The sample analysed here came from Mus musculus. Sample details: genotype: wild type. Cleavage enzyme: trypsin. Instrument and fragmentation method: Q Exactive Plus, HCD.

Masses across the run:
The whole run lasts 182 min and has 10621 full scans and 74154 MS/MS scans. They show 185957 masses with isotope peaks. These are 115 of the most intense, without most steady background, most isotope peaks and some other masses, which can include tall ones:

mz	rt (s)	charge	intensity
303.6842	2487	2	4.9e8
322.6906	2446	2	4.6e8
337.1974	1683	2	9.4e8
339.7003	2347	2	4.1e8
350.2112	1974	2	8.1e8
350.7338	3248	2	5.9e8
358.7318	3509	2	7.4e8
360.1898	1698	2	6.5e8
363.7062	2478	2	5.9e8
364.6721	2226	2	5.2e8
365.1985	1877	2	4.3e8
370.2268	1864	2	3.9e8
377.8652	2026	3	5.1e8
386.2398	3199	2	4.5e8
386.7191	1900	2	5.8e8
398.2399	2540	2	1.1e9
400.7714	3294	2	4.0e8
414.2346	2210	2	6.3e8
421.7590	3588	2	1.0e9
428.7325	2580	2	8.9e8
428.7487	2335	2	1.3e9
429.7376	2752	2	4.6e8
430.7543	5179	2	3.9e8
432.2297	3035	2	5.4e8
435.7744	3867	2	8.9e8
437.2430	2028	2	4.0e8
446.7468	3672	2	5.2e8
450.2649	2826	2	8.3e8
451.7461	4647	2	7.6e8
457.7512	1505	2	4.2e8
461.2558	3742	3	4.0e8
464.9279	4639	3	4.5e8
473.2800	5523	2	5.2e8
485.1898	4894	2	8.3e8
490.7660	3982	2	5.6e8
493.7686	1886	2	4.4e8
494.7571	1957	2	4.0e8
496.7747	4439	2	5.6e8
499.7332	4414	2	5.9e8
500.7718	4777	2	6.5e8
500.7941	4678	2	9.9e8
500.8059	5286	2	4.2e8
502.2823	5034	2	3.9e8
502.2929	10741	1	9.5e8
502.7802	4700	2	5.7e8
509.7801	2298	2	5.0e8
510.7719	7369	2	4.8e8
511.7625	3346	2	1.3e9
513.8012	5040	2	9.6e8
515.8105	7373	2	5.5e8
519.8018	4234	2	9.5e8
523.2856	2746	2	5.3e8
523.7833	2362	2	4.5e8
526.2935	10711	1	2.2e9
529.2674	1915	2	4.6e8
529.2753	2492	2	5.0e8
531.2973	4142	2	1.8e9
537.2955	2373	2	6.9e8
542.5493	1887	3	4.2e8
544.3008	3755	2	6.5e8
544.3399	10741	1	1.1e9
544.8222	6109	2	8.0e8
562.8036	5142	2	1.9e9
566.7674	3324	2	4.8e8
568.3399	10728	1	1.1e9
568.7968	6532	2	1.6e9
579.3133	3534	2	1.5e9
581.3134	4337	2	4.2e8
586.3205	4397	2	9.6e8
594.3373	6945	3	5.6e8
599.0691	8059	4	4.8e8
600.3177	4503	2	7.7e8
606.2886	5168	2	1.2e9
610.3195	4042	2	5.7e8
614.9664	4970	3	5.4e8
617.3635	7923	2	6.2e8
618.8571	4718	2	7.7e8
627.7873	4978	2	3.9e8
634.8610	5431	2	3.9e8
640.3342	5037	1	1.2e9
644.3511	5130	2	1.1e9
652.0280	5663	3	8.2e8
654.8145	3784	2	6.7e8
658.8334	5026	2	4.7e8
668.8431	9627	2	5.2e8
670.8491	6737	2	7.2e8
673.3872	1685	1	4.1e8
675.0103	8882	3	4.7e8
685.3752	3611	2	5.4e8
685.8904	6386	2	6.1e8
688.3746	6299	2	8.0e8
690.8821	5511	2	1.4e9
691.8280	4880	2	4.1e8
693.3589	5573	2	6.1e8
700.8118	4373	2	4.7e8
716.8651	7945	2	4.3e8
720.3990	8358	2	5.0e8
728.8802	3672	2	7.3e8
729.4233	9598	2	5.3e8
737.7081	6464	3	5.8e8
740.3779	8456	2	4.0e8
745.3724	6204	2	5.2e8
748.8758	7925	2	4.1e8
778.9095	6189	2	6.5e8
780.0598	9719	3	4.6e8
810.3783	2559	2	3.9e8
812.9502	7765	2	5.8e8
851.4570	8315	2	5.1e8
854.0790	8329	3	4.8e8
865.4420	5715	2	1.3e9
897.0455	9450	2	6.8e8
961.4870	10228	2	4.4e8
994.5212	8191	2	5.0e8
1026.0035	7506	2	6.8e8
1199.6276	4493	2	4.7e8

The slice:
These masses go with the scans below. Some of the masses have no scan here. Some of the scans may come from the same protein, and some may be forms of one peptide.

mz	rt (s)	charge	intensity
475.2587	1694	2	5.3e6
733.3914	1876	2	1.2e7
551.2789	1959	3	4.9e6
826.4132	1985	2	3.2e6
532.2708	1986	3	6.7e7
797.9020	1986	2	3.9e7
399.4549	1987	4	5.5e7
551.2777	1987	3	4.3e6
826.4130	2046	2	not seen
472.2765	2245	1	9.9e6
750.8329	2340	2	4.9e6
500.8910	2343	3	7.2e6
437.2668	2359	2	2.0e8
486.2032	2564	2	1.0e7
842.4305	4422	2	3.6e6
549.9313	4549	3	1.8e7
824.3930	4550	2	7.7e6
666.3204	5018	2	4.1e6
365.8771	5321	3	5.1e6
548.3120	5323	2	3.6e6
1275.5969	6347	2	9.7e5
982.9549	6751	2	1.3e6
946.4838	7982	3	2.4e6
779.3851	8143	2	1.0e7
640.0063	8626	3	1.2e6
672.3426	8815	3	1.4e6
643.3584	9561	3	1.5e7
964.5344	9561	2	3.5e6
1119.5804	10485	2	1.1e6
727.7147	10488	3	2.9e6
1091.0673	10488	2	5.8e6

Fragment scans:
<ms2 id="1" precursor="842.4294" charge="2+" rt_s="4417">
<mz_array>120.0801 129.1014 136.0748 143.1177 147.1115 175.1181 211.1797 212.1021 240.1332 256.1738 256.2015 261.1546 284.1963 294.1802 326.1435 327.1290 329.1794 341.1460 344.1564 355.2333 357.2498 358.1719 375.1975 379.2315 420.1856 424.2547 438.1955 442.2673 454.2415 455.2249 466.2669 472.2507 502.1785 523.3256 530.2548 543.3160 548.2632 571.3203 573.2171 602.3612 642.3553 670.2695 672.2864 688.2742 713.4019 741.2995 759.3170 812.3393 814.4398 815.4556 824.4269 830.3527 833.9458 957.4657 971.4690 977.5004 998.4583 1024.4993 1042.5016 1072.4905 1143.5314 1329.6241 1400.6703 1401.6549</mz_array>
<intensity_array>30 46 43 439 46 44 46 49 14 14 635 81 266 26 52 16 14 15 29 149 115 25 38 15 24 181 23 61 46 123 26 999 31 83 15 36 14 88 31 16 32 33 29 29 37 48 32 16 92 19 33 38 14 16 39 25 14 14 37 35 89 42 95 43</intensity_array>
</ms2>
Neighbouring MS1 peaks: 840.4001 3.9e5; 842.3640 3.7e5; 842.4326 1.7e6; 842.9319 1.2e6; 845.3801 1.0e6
Annotation: 147.1115: y1, 261.1546: y2, 375.1975: y3, 472.2507: y4, 571.3203: y5, 642.3553: y6, 713.4019: y7, 957.4657: y9, 1072.4905: y10, 1143.5314: y11, 1329.6241: y13, 1400.6703: y14, 284.1963: b2, 355.2333: b3, 442.2673: b4, 971.4690: b9, 1042.5016: b10, 129.1014: y1-H2O, 358.1719: y3-NH3, 454.2415: y4-H2O, 455.2249: y4-NH3, 424.2547: b4-H2O, 523.3256: b5-H2O, 1024.4993: b10-H2O, 143.1177: a1, 256.2015: a2, 212.1021: int PN, 326.1435: int PNN, 329.1794: int ASVA
Proposed sequence: (+57.02)-LIASVADDEAAVPNNK
P(correct): 0.75
Could also be: other - 0.25

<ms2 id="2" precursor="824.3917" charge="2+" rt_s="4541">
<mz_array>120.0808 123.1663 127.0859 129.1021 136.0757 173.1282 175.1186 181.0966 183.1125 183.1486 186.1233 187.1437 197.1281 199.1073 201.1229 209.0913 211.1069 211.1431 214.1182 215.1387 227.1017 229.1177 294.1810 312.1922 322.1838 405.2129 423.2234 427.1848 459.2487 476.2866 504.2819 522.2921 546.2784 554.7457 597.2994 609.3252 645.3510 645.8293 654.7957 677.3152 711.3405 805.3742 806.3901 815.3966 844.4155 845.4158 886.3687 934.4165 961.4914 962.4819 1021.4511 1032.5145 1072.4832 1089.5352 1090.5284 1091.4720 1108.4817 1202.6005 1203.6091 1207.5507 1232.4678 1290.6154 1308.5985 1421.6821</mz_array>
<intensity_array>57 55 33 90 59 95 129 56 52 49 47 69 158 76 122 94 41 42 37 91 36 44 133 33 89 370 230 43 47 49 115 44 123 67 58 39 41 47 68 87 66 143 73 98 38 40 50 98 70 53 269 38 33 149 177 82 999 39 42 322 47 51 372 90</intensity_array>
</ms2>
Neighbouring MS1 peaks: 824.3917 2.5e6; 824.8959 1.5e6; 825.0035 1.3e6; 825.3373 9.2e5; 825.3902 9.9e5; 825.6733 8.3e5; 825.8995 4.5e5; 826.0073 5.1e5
Annotation: 175.1186: y1, 322.1838: y2, 459.2487: y3, 546.2784: y4, 677.3152: y5, 805.3742: y6, 934.4165: y7, 1021.4511: y8, 1108.4817: y9, 554.7457: y9++, 1207.5507: y10, 1308.5985: y11, 654.7957: y11++, 1421.6821: y12, 711.3405: y12++, 227.1017: b2, 209.0913: b2-H2O, 423.2234: b4-H2O, 522.2921: b5-H2O, 609.3252: b6-H2O, 199.1073: a2, 312.1922: a3, 815.3966: p-H2O++, 173.1282: int TV-CO, 183.1125: int TV-H2O, 183.1486: int PI-CO, 187.1437: int IT-CO, 197.1281: int IT-H2O, 201.1229: int TV, 211.1431: int PI, 215.1387: int IT, 120.0808: F immonium
Proposed sequence: EPITVSSEQMSHFR
P(correct): 0.99

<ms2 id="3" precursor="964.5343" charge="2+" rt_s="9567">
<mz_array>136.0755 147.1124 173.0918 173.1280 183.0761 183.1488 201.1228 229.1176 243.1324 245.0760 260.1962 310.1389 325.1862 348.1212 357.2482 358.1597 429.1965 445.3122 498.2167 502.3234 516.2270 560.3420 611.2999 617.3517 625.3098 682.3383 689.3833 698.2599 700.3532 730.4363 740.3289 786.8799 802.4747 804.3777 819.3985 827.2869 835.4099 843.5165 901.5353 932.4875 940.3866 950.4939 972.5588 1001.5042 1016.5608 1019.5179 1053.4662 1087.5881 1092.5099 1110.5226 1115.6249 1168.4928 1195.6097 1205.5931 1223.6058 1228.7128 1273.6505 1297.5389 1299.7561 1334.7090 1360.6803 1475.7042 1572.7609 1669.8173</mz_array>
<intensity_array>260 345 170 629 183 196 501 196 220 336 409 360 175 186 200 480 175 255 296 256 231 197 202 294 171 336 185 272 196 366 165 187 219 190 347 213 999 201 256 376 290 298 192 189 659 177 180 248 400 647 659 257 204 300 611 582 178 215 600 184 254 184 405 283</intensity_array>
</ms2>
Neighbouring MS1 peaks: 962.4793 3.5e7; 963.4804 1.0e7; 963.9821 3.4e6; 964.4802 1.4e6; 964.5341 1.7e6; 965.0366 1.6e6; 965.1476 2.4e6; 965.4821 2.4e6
Annotation: 147.1124: y1, 260.1962: y2, 445.3122: y3, 560.3420: y4, 689.3833: y5, 802.4747: y6, 901.5353: y7, 1016.5608: y8, 1115.6249: y9, 1228.7128: y10, 1299.7561: y11, 201.1228: b2, 516.2270: b5, 700.3532: b7, 498.2167: b5-H2O, 611.2999: b6-H2O, 682.3383: b7-H2O, 173.1280: a2, 358.1597: int DEL, 429.1965: int LADE
Proposed sequence: SLADELALVDVLEDK(+57.02)LK
P(correct): 0.90

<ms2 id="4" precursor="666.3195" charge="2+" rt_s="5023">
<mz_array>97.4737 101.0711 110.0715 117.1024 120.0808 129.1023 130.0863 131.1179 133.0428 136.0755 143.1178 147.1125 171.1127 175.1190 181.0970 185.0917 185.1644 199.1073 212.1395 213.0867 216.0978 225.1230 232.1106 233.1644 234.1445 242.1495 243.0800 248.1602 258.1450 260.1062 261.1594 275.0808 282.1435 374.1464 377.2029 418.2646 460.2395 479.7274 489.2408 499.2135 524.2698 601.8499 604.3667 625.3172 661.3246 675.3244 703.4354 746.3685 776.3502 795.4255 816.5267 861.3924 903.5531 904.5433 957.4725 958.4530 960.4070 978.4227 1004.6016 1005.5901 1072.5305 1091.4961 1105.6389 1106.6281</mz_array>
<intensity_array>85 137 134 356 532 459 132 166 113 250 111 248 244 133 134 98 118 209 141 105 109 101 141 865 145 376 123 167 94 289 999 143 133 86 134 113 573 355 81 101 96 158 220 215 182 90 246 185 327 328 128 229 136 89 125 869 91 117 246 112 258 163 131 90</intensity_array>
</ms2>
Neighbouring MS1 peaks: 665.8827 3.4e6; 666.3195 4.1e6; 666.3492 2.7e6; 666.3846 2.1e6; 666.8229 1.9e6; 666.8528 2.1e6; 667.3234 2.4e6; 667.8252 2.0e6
Annotation: 147.1125: y1, 377.2029: y3, 524.2698: y4, 625.3172: y5, 795.4255: y7, 1072.5305: y9, 260.1062: b2, 374.1464: b3, 129.1023: y1-H2O, 130.0863: y1-NH3, 258.1450: y2-H2O, 232.1106: a2, 120.0808: F immonium, 133.0428: C(cam) immonium, 136.0755: Y immonium
Proposed sequence: VC(+57.02)NYGLTFTQ(+0.98)K
P(correct): 0.98

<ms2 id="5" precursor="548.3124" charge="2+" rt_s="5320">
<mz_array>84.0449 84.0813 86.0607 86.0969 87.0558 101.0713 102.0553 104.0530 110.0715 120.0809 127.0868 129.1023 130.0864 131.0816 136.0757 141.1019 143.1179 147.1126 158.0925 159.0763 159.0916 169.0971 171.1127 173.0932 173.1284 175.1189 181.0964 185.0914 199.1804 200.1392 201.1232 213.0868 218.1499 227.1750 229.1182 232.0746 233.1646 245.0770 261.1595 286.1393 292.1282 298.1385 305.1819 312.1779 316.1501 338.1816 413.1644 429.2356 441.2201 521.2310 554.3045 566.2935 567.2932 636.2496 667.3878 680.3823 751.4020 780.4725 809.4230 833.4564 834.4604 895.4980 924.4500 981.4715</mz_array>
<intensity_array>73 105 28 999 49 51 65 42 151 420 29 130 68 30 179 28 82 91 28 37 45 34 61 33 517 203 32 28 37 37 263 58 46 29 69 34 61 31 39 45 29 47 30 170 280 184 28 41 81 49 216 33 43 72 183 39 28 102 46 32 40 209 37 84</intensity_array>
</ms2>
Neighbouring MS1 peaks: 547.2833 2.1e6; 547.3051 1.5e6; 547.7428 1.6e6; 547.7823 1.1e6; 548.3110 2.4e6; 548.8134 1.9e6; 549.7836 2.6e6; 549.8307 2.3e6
Annotation: 175.1189: y1, 312.1779: y2, 441.2201: y3, 554.3045: y4, 667.3878: y5, 780.4725: y6, 895.4980: y7, 201.1232: b2, 316.1501: b3, 429.2356: b4, 158.0925: y1-NH3, 298.1385: b3-H2O, 173.1284: a2, 199.1804: int LL-CO, 227.1750: int LL, 229.1182: int LD, 84.0449: E-H2O immonium, 86.0969: L/I immonium, 102.0553: E immonium, 110.0715: H immonium
Proposed sequence: SLDLLLEHR
P(correct): 0.99

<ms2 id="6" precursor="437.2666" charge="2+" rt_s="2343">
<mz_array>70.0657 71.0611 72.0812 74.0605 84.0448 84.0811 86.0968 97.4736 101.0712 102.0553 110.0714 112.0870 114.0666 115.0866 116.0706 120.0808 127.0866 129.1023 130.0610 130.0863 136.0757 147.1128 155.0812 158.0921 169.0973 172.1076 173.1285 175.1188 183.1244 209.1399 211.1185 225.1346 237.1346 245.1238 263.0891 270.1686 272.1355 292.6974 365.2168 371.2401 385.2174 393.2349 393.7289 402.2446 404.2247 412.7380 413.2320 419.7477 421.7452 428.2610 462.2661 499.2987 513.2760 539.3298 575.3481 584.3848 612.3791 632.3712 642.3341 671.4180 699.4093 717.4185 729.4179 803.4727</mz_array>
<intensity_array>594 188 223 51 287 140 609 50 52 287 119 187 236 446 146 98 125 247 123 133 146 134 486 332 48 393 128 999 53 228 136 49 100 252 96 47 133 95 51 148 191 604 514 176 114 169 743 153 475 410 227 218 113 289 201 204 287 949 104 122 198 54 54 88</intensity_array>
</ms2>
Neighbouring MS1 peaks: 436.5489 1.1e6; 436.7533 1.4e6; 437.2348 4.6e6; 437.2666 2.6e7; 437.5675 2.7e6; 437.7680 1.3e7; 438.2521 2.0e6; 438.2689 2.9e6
Annotation: 175.1188: y1, 499.2987: b4, 612.3791: b5, 699.4093: b6, 158.0921: y1-NH3, 245.1238: y2-NH3, 74.0605: a1, 584.3848: a5, 671.4180: a6, 428.2610: p-H2O++, 84.0448: Q-NH3 immonium, 86.0968: L/I immonium, 101.0712: Q immonium, 112.0870: R-NH3 immonium
Proposed sequence: TQRLLSR
P(correct): 0.25
Could also be: other - 0.75

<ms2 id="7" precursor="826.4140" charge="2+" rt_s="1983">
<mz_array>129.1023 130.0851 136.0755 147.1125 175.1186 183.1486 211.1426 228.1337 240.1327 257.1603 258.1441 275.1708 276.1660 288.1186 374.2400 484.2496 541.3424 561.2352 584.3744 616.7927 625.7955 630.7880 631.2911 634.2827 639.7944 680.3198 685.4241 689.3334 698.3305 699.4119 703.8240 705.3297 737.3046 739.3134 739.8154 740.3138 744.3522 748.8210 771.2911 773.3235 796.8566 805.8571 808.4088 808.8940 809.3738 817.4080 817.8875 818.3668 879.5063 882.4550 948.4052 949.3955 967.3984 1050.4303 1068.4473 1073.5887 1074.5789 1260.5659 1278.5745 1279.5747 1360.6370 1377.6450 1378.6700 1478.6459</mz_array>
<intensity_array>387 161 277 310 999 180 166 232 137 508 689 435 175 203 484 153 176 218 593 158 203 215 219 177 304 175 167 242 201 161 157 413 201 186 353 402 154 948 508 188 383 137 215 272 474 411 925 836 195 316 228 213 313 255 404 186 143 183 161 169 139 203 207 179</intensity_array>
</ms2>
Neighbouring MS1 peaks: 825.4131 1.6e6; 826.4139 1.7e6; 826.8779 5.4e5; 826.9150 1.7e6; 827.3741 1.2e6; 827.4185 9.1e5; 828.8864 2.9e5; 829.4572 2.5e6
Annotation: 147.1125: y1, 275.1708: y2, 374.2400: y3, 584.3744: y5, 685.4241: y6, 879.5063: y7, 1073.5887: y9, 288.1186: b3, 773.3235: b7, 967.3984: b8, 1068.4473: b9, 1278.5745: b11, 639.7944: b11++, 1377.6450: b12, 689.3334: b12++, 129.1023: y1-H2O, 130.0851: y1-NH3, 257.1603: y2-H2O, 258.1441: y2-NH3, 561.2352: b5-H2O, 949.3955: b8-H2O, 1050.4303: b9-H2O, 1260.5659: b11-H2O, 630.7880: b11-H2O++, 1360.6370: b12-NH3, 680.3198: b12-H2O++, 744.3522: b13-H2O++, 817.4080: p-H2O++, 817.8875: p-NH3++, 183.1486: int PI-CO, 211.1426: int PI, 228.1337: int VQ, 136.0755: Y immonium, 631.2911: b11-H2O++ 13C, 1279.5747: b11 13C
Proposed sequence: EGTYQGHH(+57.02)TPIVQK
P(correct): 0.90

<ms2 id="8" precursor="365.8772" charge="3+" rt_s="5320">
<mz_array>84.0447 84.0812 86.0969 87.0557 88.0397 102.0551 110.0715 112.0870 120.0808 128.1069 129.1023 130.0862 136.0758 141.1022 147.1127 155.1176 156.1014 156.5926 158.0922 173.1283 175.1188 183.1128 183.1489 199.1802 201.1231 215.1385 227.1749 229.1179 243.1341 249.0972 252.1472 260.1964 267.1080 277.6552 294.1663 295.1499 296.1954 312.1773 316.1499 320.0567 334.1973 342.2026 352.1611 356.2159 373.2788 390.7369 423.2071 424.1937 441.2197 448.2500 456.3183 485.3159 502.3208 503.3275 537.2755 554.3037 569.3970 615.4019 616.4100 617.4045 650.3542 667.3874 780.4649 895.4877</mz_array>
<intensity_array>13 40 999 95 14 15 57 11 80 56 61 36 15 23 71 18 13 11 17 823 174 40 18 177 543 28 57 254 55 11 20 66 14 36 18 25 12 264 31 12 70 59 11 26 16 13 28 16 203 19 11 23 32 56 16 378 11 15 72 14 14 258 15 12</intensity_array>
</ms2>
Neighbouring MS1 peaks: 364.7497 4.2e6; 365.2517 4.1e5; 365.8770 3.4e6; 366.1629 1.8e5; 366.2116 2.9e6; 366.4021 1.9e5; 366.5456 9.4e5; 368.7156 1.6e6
Same neutral mass as scan 5, at another charge and at about the same time. Recurring here: scan 5's b2, b3, y1, y2, y3, y4, y5 and y6.
Annotation: 175.1188: y1, 312.1773: y2, 156.5926: y2++, 441.2197: y3, 554.3037: y4, 277.6552: y4++, 667.3874: y5, 334.1973: y5++, 780.4649: y6, 390.7369: y6++, 448.2500: y7++, 201.1231: b2, 316.1499: b3, 158.0922: y1-NH3, 294.1663: y2-H2O, 295.1499: y2-NH3, 423.2071: y3-H2O, 424.1937: y3-NH3, 537.2755: y4-NH3, 650.3542: y5-NH3, 183.1128: b2-H2O, 173.1283: a2, 199.1802: int LL-CO, 215.1385: int LE-CO, 227.1749: int LL, 229.1179: int LD, 243.1341: int LE, 249.0972: int EH-H2O, 267.1080: int EH, 342.2026: int LDL, 356.2159: int LLE, 84.0447: E-H2O immonium, 86.0969: L/I immonium, 88.0397: D immonium, 102.0551: E immonium, 110.0715: H immonium, 112.0870: R-NH3 immonium
Proposed sequence: SLDLLLEHR
P(correct): 0.99

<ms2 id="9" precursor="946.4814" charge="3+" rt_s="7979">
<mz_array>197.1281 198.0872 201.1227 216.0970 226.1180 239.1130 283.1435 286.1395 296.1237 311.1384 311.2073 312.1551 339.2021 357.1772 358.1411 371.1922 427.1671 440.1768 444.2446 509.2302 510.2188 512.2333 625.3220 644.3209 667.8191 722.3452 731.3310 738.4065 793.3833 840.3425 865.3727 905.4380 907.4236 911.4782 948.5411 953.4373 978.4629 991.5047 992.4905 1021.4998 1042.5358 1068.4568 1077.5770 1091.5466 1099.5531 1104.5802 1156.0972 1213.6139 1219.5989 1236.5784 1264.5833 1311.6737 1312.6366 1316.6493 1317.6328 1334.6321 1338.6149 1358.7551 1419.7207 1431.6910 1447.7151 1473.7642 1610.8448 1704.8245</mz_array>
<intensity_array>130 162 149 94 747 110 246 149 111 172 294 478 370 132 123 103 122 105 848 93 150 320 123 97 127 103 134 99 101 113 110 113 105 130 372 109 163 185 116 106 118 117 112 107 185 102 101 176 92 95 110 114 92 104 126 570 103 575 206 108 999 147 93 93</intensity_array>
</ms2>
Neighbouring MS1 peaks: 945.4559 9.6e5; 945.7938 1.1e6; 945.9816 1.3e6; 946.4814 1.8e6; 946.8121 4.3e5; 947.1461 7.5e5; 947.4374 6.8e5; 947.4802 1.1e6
Annotation: 512.2333: y4, 625.3220: y5, 738.4065: y6, 948.5411: y8, 1077.5770: y9, 1358.7551: y12, 1473.7642: y13, 1610.8448: y14, 991.5047: y18++, 1099.5531: y20++, 1156.0972: y21++, 1213.6139: y22++, 1311.6737: y24++, 216.0970: b2, 198.0872: b2-H2O, 296.1237: b3-NH3, 509.2302: b5-H2O, 510.2188: b5-NH3, 731.3310: b14-H2O++, 312.1551: int PVD
Proposed sequence: QSPVDIDTATAQHDPALQ(+0.98)PLLISYDK
P(correct): 0.99

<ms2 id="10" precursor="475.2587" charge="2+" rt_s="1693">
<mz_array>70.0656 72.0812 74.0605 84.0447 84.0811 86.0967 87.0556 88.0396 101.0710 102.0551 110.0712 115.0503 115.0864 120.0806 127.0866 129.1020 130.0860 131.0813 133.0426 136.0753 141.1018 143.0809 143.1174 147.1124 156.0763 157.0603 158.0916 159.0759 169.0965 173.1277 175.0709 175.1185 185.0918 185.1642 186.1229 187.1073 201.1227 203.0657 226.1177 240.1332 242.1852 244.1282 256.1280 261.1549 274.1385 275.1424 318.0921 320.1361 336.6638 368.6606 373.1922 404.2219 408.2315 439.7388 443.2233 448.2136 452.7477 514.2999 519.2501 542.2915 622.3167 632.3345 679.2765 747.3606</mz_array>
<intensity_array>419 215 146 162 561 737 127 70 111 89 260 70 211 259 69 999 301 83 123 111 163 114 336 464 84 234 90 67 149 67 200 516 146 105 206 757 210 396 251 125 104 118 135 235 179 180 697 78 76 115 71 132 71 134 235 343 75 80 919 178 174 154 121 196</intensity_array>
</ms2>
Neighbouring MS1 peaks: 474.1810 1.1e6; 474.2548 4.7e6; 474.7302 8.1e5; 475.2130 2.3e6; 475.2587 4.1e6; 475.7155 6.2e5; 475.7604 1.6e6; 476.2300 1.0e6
Annotation: 147.1124: y1, 261.1549: y2, 622.3167: y5, 404.2219: y6++, 439.7388: y7++, 143.0809: b2, 443.2233: b4, 542.2915: b5, 129.1020: y1-H2O, 130.0860: y1-NH3, 244.1282: y2-NH3, 115.0864: a2, 514.2999: a5, 72.0812: V immonium, 84.0811: K-NH3 immonium, 87.0556: N immonium, 88.0396: D immonium, 120.0806: F immonium
Proposed sequence: AAK(+57.02)DVFNK
P(correct): 0.75
Could also be: other - 0.25

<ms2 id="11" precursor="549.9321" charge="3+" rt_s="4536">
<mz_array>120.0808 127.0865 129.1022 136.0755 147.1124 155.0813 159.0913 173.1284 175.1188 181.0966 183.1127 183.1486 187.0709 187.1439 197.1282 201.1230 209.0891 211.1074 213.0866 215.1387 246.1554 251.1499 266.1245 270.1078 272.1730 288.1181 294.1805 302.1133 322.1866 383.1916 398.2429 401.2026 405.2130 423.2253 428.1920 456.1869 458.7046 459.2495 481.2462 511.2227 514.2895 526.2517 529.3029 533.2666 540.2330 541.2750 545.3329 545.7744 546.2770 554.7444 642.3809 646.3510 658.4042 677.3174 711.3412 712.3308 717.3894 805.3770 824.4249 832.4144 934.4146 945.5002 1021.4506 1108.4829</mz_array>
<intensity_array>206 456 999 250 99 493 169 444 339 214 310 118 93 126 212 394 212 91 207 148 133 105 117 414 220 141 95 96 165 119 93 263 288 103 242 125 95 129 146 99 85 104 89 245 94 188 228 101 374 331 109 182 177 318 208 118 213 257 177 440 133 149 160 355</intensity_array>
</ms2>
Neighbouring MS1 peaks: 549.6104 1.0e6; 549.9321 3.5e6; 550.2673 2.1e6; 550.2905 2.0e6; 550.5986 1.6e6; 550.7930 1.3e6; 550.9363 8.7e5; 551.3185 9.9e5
The same neutral mass as scan 2, in a different charge state and at about the same time. Recurring here: that scan's y4, y5, y6, y7, y8, y9, y9++ and y12++.
Annotation: 175.1188: y1, 322.1866: y2, 459.2495: y3, 546.2770: y4, 677.3174: y5, 805.3770: y6, 934.4146: y7, 1021.4506: y8, 1108.4829: y9, 554.7444: y9++, 711.3412: y12++, 458.7046: y7-H2O++, 209.0891: b2-H2O, 423.2253: b4-H2O, 120.0808: F immonium
Proposed sequence: EPITVSSEQMSHFR
P(correct): 0.99

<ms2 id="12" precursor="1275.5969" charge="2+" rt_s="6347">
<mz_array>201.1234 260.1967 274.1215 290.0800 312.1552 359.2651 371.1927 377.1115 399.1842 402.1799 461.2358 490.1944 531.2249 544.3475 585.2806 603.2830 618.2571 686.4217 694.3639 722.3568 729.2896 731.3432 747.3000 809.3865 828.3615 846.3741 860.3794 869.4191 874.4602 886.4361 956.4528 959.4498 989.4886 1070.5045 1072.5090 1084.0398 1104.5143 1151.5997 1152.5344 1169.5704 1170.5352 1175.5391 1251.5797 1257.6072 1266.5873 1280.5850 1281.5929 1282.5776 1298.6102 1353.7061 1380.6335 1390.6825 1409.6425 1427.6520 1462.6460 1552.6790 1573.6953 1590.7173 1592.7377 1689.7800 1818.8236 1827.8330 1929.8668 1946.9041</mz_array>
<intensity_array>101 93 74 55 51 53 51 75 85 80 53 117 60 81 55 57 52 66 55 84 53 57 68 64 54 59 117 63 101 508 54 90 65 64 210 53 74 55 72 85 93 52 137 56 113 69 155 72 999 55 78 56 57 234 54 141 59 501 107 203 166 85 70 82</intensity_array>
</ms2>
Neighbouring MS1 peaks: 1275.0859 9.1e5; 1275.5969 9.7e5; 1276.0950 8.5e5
Annotation: 260.1967: y2, 359.2651: y3, 544.3475: y5, 874.4602: y8, 989.4886: y9, 1104.5143: y10, 1251.5797: y11, 1380.6335: y12, 1827.8330: y16, 201.1234: b2, 722.3568: b7, 809.3865: b8, 956.4528: b9, 1070.5045: b10, 1169.5704: b11, 585.2806: b11++, 1298.6102: b12, 731.3432: y13-H2O++, 1946.9041: y17-H2O, 1152.5344: b11-NH3, 1280.5850: b12-H2O, 1281.5929: b12-NH3, 1427.6520: b13-H2O, 694.3639: a7, 1266.5873: p-NH3++
Proposed sequence: SIVNNGHSFNVEFDDSQDNAVLK picked at isotope +1
P(correct): 0.90
Apparently also in the isolation window: LSEC(+57.02)LQEVYEPEWPGRDEANK (2+), giving 461.2358: y4, 490.1944: b4, 603.2830: b5, 860.3794: b7, 886.4361: y8, 959.4498: b8, 1072.5090: y9, 1590.7173: y13, 1689.7800: y14, 1818.8236: y15

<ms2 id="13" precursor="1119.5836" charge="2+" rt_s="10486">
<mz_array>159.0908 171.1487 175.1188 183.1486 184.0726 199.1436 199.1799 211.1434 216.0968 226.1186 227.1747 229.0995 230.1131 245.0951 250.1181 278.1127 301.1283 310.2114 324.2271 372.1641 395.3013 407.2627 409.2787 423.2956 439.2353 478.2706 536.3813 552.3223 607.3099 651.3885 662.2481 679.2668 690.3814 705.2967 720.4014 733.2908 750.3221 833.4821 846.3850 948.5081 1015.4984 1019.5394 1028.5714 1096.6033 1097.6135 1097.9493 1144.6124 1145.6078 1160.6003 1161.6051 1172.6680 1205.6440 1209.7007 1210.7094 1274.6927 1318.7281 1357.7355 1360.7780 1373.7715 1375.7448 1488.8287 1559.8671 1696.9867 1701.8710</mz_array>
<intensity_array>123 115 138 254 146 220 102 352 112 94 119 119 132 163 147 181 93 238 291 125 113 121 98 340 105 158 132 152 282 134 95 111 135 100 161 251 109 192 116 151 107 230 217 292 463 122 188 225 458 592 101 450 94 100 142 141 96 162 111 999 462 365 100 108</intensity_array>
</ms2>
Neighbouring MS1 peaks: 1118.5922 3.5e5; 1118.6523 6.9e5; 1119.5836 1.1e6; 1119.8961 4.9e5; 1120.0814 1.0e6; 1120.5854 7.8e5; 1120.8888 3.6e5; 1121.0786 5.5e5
Annotation: -
Proposed sequence: no confident match

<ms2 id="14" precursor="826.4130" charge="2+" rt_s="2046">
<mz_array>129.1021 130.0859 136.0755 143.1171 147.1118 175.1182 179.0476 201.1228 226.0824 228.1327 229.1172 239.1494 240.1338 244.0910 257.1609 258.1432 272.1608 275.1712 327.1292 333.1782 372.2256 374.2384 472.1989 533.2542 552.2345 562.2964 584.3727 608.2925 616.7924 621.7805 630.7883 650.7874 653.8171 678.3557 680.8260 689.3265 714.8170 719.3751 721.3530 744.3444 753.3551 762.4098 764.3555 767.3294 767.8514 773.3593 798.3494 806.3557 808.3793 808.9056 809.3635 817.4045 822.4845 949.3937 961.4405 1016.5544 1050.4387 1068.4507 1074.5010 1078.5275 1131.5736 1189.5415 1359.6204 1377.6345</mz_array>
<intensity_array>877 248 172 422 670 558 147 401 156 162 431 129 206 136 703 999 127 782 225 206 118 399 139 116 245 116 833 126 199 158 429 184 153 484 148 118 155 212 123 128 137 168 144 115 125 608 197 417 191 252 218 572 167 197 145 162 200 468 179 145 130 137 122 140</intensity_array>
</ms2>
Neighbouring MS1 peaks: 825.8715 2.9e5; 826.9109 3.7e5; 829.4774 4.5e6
Annotation: 147.1118: y1, 275.1712: y2, 374.2384: y3, 584.3727: y5, 822.4845: y7, 1016.5544: y9, 244.0910: b2, 1068.4507: b9, 1377.6345: b12, 689.3265: b12++, 753.3551: b13++, 129.1021: y1-H2O, 130.0859: y1-NH3, 257.1609: y2-H2O, 258.1432: y2-NH3, 226.0824: b2-H2O, 327.1292: b3-H2O, 949.3937: b8-H2O, 1050.4387: b9-H2O, 630.7883: b11-H2O++, 1359.6204: b12-H2O, 744.3444: b13-H2O++, 817.4045: p-H2O++, 228.1327: int VQ, 136.0755: Y immonium
Proposed sequence: E(+57.02)GTYQGHHTPIVQK
P(correct): 0.30
Could also be: (+57.02)-EGTYQGHHTPIVQK - 0.25; other - 0.45
These differ only in where the modification sits.

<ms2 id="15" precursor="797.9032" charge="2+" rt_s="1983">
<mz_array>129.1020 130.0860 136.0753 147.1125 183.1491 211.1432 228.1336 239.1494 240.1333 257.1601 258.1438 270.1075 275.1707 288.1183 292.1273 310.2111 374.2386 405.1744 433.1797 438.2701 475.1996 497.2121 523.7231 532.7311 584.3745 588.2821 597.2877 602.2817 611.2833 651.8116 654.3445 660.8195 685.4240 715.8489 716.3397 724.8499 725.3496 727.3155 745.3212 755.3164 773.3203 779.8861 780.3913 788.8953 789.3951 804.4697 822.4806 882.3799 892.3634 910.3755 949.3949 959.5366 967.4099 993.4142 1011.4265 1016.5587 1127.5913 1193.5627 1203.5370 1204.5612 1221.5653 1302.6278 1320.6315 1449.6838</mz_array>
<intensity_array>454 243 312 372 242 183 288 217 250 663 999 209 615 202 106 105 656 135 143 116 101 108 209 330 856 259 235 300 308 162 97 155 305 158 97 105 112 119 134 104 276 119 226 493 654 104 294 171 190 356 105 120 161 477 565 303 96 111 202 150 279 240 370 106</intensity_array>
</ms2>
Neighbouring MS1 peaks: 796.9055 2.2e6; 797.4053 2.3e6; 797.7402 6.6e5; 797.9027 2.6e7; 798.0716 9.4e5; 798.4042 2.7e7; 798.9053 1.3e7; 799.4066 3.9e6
Compared with scan 7, the neutral mass is about 57.02 Da lighter. Shared peaks include scan 7's b3, b7, y1, y2, y3, y5 and y6. Moved by the same mass, divided by the ion's charge: scan 7's b8 to 910.3755, b9 to 1011.4265, b11 to 1221.5653, b11++ to 611.2833, b12 to 1320.6315.
Annotation: 147.1125: y1, 275.1707: y2, 374.2386: y3, 584.3745: y5, 685.4240: y6, 822.4806: y7, 959.5366: y8, 1016.5587: y9, 654.3445: y11++, 288.1183: b3, 773.3203: b7, 910.3755: b8, 1011.4265: b9, 1221.5653: b11, 611.2833: b11++, 1320.6315: b12, 660.8195: b12++, 724.8499: b13++, 129.1020: y1-H2O, 130.0860: y1-NH3, 257.1601: y2-H2O, 258.1438: y2-NH3, 804.4697: y7-H2O, 1127.5913: y10-NH3, 270.1075: b3-H2O, 892.3634: b8-H2O, 993.4142: b9-H2O, 497.2121: b9-H2O++, 602.2817: b11-H2O++, 1302.6278: b12-H2O, 651.8116: b12-H2O++, 715.8489: b13-H2O++, 716.3397: b13-NH3++, 745.3212: a7, 882.3799: a8, 1193.5627: a11, 788.8953: p-H2O++, 183.1491: int PI-CO, 211.1432: int PI, 228.1336: int VQ, 292.1273: int YQ, 310.2111: int PIV, 438.2701: int PIVQ, 136.0753: Y immonium, 725.3496: b13++ 13C, 789.3951: p-H2O++ 13C
Proposed sequence: EGTYQGHHTPIVQK
P(correct): 0.99

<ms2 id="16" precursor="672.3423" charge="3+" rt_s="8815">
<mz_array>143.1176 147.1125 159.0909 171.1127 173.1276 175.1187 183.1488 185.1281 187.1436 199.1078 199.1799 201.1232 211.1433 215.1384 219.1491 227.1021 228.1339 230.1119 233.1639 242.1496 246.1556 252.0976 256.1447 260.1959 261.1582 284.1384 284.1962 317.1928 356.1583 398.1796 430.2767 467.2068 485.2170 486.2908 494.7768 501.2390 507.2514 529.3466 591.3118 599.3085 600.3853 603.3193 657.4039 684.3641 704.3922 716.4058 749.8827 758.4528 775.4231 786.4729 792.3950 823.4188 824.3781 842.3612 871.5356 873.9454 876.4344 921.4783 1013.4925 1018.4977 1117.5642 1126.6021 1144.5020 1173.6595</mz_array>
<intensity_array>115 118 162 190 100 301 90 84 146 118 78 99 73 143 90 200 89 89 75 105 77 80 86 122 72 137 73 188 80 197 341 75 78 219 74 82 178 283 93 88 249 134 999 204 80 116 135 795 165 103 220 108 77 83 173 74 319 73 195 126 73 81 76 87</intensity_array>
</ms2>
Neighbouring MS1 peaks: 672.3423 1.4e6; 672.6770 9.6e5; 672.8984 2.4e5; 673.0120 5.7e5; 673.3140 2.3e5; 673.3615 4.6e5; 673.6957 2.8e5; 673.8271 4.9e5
Annotation: 175.1187: y1, 246.1556: y2, 317.1928: y3, 430.2767: y4, 529.3466: y5, 600.3853: y6, 657.4039: y7, 758.4528: y8, 871.5356: y9, 1173.6595: y13, 842.3612: b7, 228.1339: int GAV, 230.1119: int TGA, 242.1496: int GAL, 284.1962: int AVL, 398.1796: int PWN, 485.2170: int PWNS, 159.0909: W immonium
Proposed sequence: EDPWNSISSGALTGAVLAAR
P(correct): 0.99

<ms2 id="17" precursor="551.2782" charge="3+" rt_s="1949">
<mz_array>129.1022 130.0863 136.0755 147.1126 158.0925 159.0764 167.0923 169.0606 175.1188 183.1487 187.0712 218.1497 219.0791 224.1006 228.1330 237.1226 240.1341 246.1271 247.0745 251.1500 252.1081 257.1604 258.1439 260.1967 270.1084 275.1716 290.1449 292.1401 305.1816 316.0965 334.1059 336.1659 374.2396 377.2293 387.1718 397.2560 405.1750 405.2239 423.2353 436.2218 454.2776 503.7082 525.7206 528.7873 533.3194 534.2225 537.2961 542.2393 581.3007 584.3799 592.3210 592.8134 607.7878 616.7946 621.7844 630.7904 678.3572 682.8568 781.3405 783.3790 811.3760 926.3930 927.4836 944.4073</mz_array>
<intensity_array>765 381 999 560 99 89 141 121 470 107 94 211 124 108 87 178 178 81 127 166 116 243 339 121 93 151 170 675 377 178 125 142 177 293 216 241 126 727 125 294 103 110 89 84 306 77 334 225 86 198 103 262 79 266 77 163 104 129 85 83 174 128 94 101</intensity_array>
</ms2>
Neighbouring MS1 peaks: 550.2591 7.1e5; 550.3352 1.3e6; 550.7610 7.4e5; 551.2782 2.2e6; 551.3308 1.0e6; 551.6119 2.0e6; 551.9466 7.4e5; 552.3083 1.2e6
Annotation: 147.1126: y1, 275.1716: y2, 374.2396: y3, 584.3799: y5, 537.2961: y9++, 682.8568: y11++, 187.0712: b2, 129.1022: y1-H2O, 130.0863: y1-NH3, 257.1604: y2-H2O, 258.1439: y2-NH3, 528.7873: y9-NH3++, 592.3210: y10-H2O++, 592.8134: y10-NH3++, 169.0606: b2-H2O, 270.1084: b3-H2O, 525.7206: b9-H2O++, 630.7904: b11-H2O++, 159.0764: a2, 136.0755: Y immonium
Proposed sequence: EGTYQGHH(+57.02)TPIVQK
P(correct): 0.35
Could also be: EGTYQGH(+57.02)HTPIVQK - 0.35; other - 0.30
These differ only in where the modification sits.

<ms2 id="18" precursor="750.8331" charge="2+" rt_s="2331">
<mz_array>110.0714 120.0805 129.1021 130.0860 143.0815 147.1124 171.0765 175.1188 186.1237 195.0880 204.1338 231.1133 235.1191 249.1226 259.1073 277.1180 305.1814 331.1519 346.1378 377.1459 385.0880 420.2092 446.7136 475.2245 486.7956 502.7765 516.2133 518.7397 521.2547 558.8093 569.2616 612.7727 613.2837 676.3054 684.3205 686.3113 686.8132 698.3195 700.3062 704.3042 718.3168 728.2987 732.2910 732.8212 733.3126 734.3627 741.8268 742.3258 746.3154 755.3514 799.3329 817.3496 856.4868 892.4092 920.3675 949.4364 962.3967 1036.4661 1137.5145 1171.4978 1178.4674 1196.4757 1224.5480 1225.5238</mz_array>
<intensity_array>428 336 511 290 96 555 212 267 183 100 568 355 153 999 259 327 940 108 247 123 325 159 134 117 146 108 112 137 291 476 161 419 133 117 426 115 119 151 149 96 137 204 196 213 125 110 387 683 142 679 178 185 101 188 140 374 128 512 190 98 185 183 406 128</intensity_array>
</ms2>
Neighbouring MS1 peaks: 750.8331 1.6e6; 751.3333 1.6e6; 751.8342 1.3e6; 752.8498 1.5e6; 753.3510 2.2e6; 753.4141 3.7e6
Annotation: 147.1124: y1, 204.1338: y2, 305.1814: y3, 420.2092: y4, 521.2547: y5, 684.3205: y6, 755.3514: y7, 892.4092: y8, 446.7136: y8++, 949.4364: y9, 475.2245: y9++, 1036.4661: y10, 518.7397: y10++, 1137.5145: y11, 569.2616: y11++, 1224.5480: y12, 612.7727: y12++, 686.3113: y13++, 277.1180: b2, 746.3154: b7, 817.3496: b8, 1196.4757: b11, 129.1021: y1-H2O, 130.0860: y1-NH3, 186.1237: y2-H2O, 259.1073: b2-H2O, 346.1378: b3-H2O, 728.2987: b7-H2O, 799.3329: b8-H2O, 962.3967: b9-H2O, 1178.4674: b11-H2O, 249.1226: a2, 718.3168: a7, 741.8268: p-H2O++, 742.3258: p-NH3++, 195.0880: int GH, 110.0714: H immonium, 120.0805: F immonium, 686.8132: y13++ 13C
Proposed sequence: EFSTSGHAYTDTGK
P(correct): 0.99

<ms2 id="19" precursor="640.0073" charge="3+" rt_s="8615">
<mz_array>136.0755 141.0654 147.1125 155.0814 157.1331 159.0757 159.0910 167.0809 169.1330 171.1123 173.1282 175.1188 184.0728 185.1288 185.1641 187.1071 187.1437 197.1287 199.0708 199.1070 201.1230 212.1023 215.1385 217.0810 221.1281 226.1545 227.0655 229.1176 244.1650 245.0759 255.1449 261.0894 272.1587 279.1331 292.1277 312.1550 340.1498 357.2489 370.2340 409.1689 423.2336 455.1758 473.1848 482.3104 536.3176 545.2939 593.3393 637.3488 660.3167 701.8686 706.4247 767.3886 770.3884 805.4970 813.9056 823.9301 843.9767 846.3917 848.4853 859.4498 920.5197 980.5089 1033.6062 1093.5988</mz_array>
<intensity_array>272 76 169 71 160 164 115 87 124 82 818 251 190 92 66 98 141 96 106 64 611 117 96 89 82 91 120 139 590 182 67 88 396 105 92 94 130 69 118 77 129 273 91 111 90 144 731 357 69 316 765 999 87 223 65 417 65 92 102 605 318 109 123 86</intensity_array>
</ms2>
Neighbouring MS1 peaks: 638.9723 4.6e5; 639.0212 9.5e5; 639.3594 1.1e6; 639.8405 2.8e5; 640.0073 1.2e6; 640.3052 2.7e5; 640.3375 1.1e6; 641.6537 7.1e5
Annotation: 175.1188: y1, 482.3104: y4, 370.2340: y6++, 637.3488: y10++, 701.8686: y11++, 859.4498: y14++, 201.1230: b2, 272.1587: b3, 767.3886: b13++, 823.9301: b14++, 255.1449: y2-NH3, 980.5089: y8-NH3, 1093.5988: y9-NH3, 173.1282: a2, 244.1650: a3, 157.1331: int LA-CO, 185.1288: int LA, 261.0894: int ME, 136.0755: Y immonium
Proposed sequence: SLAIMEYLEETRPIPR
P(correct): 0.99

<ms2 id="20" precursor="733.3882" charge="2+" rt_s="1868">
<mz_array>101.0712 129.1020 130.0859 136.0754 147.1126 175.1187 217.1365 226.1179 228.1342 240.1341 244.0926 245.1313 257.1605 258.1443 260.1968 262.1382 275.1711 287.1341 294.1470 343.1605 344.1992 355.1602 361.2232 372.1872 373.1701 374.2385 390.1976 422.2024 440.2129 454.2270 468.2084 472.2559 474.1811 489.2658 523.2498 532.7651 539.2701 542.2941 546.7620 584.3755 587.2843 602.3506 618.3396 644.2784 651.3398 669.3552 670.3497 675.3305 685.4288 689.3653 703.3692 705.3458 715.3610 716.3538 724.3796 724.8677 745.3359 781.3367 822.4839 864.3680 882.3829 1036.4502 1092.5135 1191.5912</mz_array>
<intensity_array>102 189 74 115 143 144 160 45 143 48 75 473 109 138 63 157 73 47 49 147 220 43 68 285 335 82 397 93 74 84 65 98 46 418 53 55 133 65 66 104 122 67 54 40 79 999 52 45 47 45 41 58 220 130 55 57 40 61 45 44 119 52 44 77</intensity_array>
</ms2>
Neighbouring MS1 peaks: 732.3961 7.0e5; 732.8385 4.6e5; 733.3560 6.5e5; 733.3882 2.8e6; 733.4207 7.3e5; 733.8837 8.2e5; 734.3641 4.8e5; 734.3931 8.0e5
Compared with scan 15, the neutral mass is about 129.03 Da lighter. The peaks in common include scan 15's y1, y2, y3, y5, y6 and y7. Shifted by that mass, divided by the ion's charge: that scan's b7 to 644.2784 (b6 here), b8 to 781.3367 (b7 here), b9 to 882.3829 (b8 here), b11 to 1092.5135 (b10 here), b11++ to 546.7620 (b10++ here).
Annotation: 147.1126: y1, 275.1711: y2, 374.2385: y3, 584.3755: y5, 685.4288: y6, 822.4839: y7, 644.2784: b6, 781.3367: b7, 882.3829: b8, 1092.5135: b10, 546.7620: b10++, 1191.5912: b11, 129.1020: y1-H2O, 130.0859: y1-NH3, 257.1605: y2-H2O, 258.1443: y2-NH3, 864.3680: b8-H2O, 294.1470: a3, 724.3796: p-H2O++, 724.8677: p-NH3++, 101.0712: Q immonium, 136.0754: Y immonium
Proposed sequence: GTYQGHHTPIVQK
P(correct): 0.90

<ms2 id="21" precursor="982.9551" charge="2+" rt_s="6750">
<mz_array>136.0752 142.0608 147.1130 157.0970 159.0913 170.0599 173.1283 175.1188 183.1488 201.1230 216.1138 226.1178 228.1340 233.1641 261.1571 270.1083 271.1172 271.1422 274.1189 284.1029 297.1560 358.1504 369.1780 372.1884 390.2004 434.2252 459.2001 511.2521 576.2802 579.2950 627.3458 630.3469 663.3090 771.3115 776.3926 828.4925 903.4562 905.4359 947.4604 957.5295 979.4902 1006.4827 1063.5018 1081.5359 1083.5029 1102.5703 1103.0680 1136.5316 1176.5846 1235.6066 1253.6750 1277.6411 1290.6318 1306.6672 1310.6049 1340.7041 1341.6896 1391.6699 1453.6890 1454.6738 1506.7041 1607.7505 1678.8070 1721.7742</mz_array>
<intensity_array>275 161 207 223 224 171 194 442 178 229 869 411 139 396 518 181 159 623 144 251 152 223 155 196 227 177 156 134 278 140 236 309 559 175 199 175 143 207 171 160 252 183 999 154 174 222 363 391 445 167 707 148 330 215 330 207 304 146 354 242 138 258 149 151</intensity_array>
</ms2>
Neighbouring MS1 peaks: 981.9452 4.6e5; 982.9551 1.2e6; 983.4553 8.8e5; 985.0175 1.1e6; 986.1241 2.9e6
Annotation: 147.1130: y1, 261.1571: y2, 390.2004: y3, 576.2802: y4, 663.3090: y5, 776.3926: y6, 905.4359: y7, 1006.4827: y8, 1063.5018: y9, 1176.5846: y10, 1277.6411: y11, 1391.6699: y12, 1506.7041: y13, 1607.7505: y14, 1721.7742: y15, 358.1504: b2, 459.2001: b3, 372.1884: y3-H2O, 771.3115: b6-H2O, 216.1138: a1, 159.0913: W immonium
Proposed sequence: (+57.02)-WNTDNTLGTEISWENK
P(correct): 0.85
Could also be: other - 0.15

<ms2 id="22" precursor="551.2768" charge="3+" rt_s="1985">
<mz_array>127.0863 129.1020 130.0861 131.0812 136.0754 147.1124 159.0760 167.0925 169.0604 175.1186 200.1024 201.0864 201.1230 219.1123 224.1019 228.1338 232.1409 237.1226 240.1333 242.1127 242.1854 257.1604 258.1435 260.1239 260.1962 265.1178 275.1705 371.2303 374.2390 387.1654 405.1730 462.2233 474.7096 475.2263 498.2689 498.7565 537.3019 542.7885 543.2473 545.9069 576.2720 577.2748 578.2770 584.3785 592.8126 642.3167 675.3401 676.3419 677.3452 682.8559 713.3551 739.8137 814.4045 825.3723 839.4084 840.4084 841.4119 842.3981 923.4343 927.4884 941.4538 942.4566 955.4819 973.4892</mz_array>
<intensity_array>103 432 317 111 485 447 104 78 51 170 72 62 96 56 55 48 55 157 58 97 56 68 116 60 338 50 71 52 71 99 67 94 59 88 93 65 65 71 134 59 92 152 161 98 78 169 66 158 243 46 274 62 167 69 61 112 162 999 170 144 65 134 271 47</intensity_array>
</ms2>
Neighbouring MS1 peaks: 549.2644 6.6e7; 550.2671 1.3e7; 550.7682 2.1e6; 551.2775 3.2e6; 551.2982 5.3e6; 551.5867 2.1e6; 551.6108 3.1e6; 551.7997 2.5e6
Annotation: 147.1124: y1, 275.1705: y2, 374.2390: y3, 584.3785: y5, 682.8559: y11++, 387.1654: b7++, 129.1020: y1-H2O, 130.0861: y1-NH3, 257.1604: y2-H2O, 258.1435: y2-NH3, 592.8126: y10-NH3++, 169.0604: b2-H2O, 159.0760: a2, 260.1239: a3, 136.0754: Y immonium
Proposed sequence: EGTYQGHH(+57.02)TPIVQK
P(correct): 0.40
Could also be: EGTYQGH(+57.02)HTPIVQK - 0.30; other - 0.30
These differ only in where the modification sits.

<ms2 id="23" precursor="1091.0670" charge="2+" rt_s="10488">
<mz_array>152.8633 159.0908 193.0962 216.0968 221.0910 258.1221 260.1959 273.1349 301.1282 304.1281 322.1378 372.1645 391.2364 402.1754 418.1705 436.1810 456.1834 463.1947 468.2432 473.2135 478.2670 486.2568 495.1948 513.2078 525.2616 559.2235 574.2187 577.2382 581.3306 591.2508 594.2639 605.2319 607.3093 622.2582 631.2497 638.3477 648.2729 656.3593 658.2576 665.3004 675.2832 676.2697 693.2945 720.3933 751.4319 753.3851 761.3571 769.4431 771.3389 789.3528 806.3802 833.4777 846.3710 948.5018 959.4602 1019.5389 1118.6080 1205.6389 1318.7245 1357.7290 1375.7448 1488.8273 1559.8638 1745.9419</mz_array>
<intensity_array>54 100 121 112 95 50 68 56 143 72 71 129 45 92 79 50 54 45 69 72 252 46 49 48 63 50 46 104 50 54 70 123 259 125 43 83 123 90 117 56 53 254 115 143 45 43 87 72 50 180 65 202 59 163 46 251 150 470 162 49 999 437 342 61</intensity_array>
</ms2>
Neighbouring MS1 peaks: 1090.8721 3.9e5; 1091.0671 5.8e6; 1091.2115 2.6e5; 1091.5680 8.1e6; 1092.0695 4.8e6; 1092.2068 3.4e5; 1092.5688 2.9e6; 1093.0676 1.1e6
Annotation: 260.1959: y2, 391.2364: y3, 478.2670: y4, 607.3093: y5, 720.3933: y6, 833.4777: y7, 948.5018: y8, 1019.5389: y9, 1118.6080: y10, 1205.6389: y11, 1318.7245: y12, 1375.7448: y13, 1488.8273: y14, 1559.8638: y15, 1745.9419: y16, 221.0910: b2, 322.1378: b3, 436.1810: b4, 622.2582: b5, 693.2945: b6, 806.3802: b7, 1357.7290: y13-H2O, 304.1281: b3-H2O, 418.1705: b4-H2O, 605.2319: b5-NH3, 675.2832: b6-H2O, 676.2697: b6-NH3, 789.3528: b7-NH3, 846.3710: b8-NH3, 959.4602: b9-NH3, 193.0962: a2, 594.2639: a5, 665.3004: a6, 216.0968: int TN, 258.1221: int WA, 273.1349: int NW-CO, 301.1282: int NW, 372.1645: int NWA, 402.1754: int TNW, 473.2135: int TNWA, 159.0908: W immonium
Proposed sequence: GYTNWAIGLSVADLIESMLK
P(correct): 0.99

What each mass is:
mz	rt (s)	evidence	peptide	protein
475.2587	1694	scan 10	AAK(+57.02)DVFNK (uncertain)	Vdac3, if the peptide is right
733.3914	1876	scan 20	GTYQGHHTPIVQK	mt-Co3
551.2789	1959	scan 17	EGTYQGHH(+57.02)TPIVQK (only a guess)	mt-Co3, if the peptide is right
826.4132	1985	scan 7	EGTYQGHH(+57.02)TPIVQK	mt-Co3
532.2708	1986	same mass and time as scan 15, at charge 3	EGTYQGHHTPIVQK	mt-Co3
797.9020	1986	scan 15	EGTYQGHHTPIVQK	mt-Co3
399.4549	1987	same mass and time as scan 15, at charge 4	EGTYQGHHTPIVQK	mt-Co3
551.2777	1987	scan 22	EGTYQGHH(+57.02)TPIVQK (only a guess)	mt-Co3, if the peptide is right
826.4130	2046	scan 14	E(+57.02)GTYQGHHTPIVQK (only a guess)	mt-Co3, if the peptide is right
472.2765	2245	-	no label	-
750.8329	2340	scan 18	EFSTSGHAYTDTGK	Vdac3
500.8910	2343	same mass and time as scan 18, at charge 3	EFSTSGHAYTDTGK	Vdac3
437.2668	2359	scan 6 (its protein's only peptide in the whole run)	TQRLLSR (only a guess)	Nim1k, if the peptide is right (rests on one peptide)
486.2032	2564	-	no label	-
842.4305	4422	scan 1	(+57.02)-LIASVADDEAAVPNNK (uncertain)	Ldhb, if the peptide is right
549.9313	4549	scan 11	EPITVSSEQMSHFR	Ca2
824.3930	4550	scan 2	EPITVSSEQMSHFR	Ca2
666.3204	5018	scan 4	VC(+57.02)NYGLTFTQ(+0.98)K	Vdac3
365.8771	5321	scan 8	SLDLLLEHR	Macrod1
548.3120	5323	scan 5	SLDLLLEHR	Macrod1
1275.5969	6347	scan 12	SIVNNGHSFNVEFDDSQDNAVLK picked at isotope +1	Ca2
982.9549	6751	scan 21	(+57.02)-WNTDNTLGTEISWENK	Vdac3
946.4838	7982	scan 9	QSPVDIDTATAQHDPALQ(+0.98)PLLISYDK	Ca2
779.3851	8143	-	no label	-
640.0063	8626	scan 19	SLAIMEYLEETRPIPR	Gstz1
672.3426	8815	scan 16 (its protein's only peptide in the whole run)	EDPWNSISSGALTGAVLAAR	Timm17b (rests on one peptide)
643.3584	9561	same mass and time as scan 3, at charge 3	SLADELALVDVLEDK(+57.02)LK	Ldhb
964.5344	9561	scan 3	SLADELALVDVLEDK(+57.02)LK	Ldhb
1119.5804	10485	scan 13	no label	-
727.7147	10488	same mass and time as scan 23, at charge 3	GYTNWAIGLSVADLIESMLK	Ldhb
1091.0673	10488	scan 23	GYTNWAIGLSVADLIESMLK	Ldhb

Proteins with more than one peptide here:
- Scans 2, 9, 11 and 12: 3 peptides of Carbonic anhydrase 2 (Ca2, P00920). These scans cover residues 28-53, 58-80 and 213-226 of its 260 residues.
- Scans 3 and 23: 2 peptides of L-lactate dehydrogenase B chain (Ldhb, P16125). These scans cover residues 44-60 and 247-266 of its 334 residues. Scan 1 may belong here too.
- Scans 4, 18 and 21: 3 peptides of Non-selective voltage-gated ion channel VDAC3 (Vdac3, Q60931). These scans cover residues 40-53 and 64-90 of its 283 residues. Scan 10 may belong here too.
- Scans 7, 15 and 20: 2 peptides of Cytochrome c oxidase subunit 3 (mt-Co3, P00416). These scans cover residues 64-77 of its 261 residues. Scans 14, 17 and 22 may belong here too.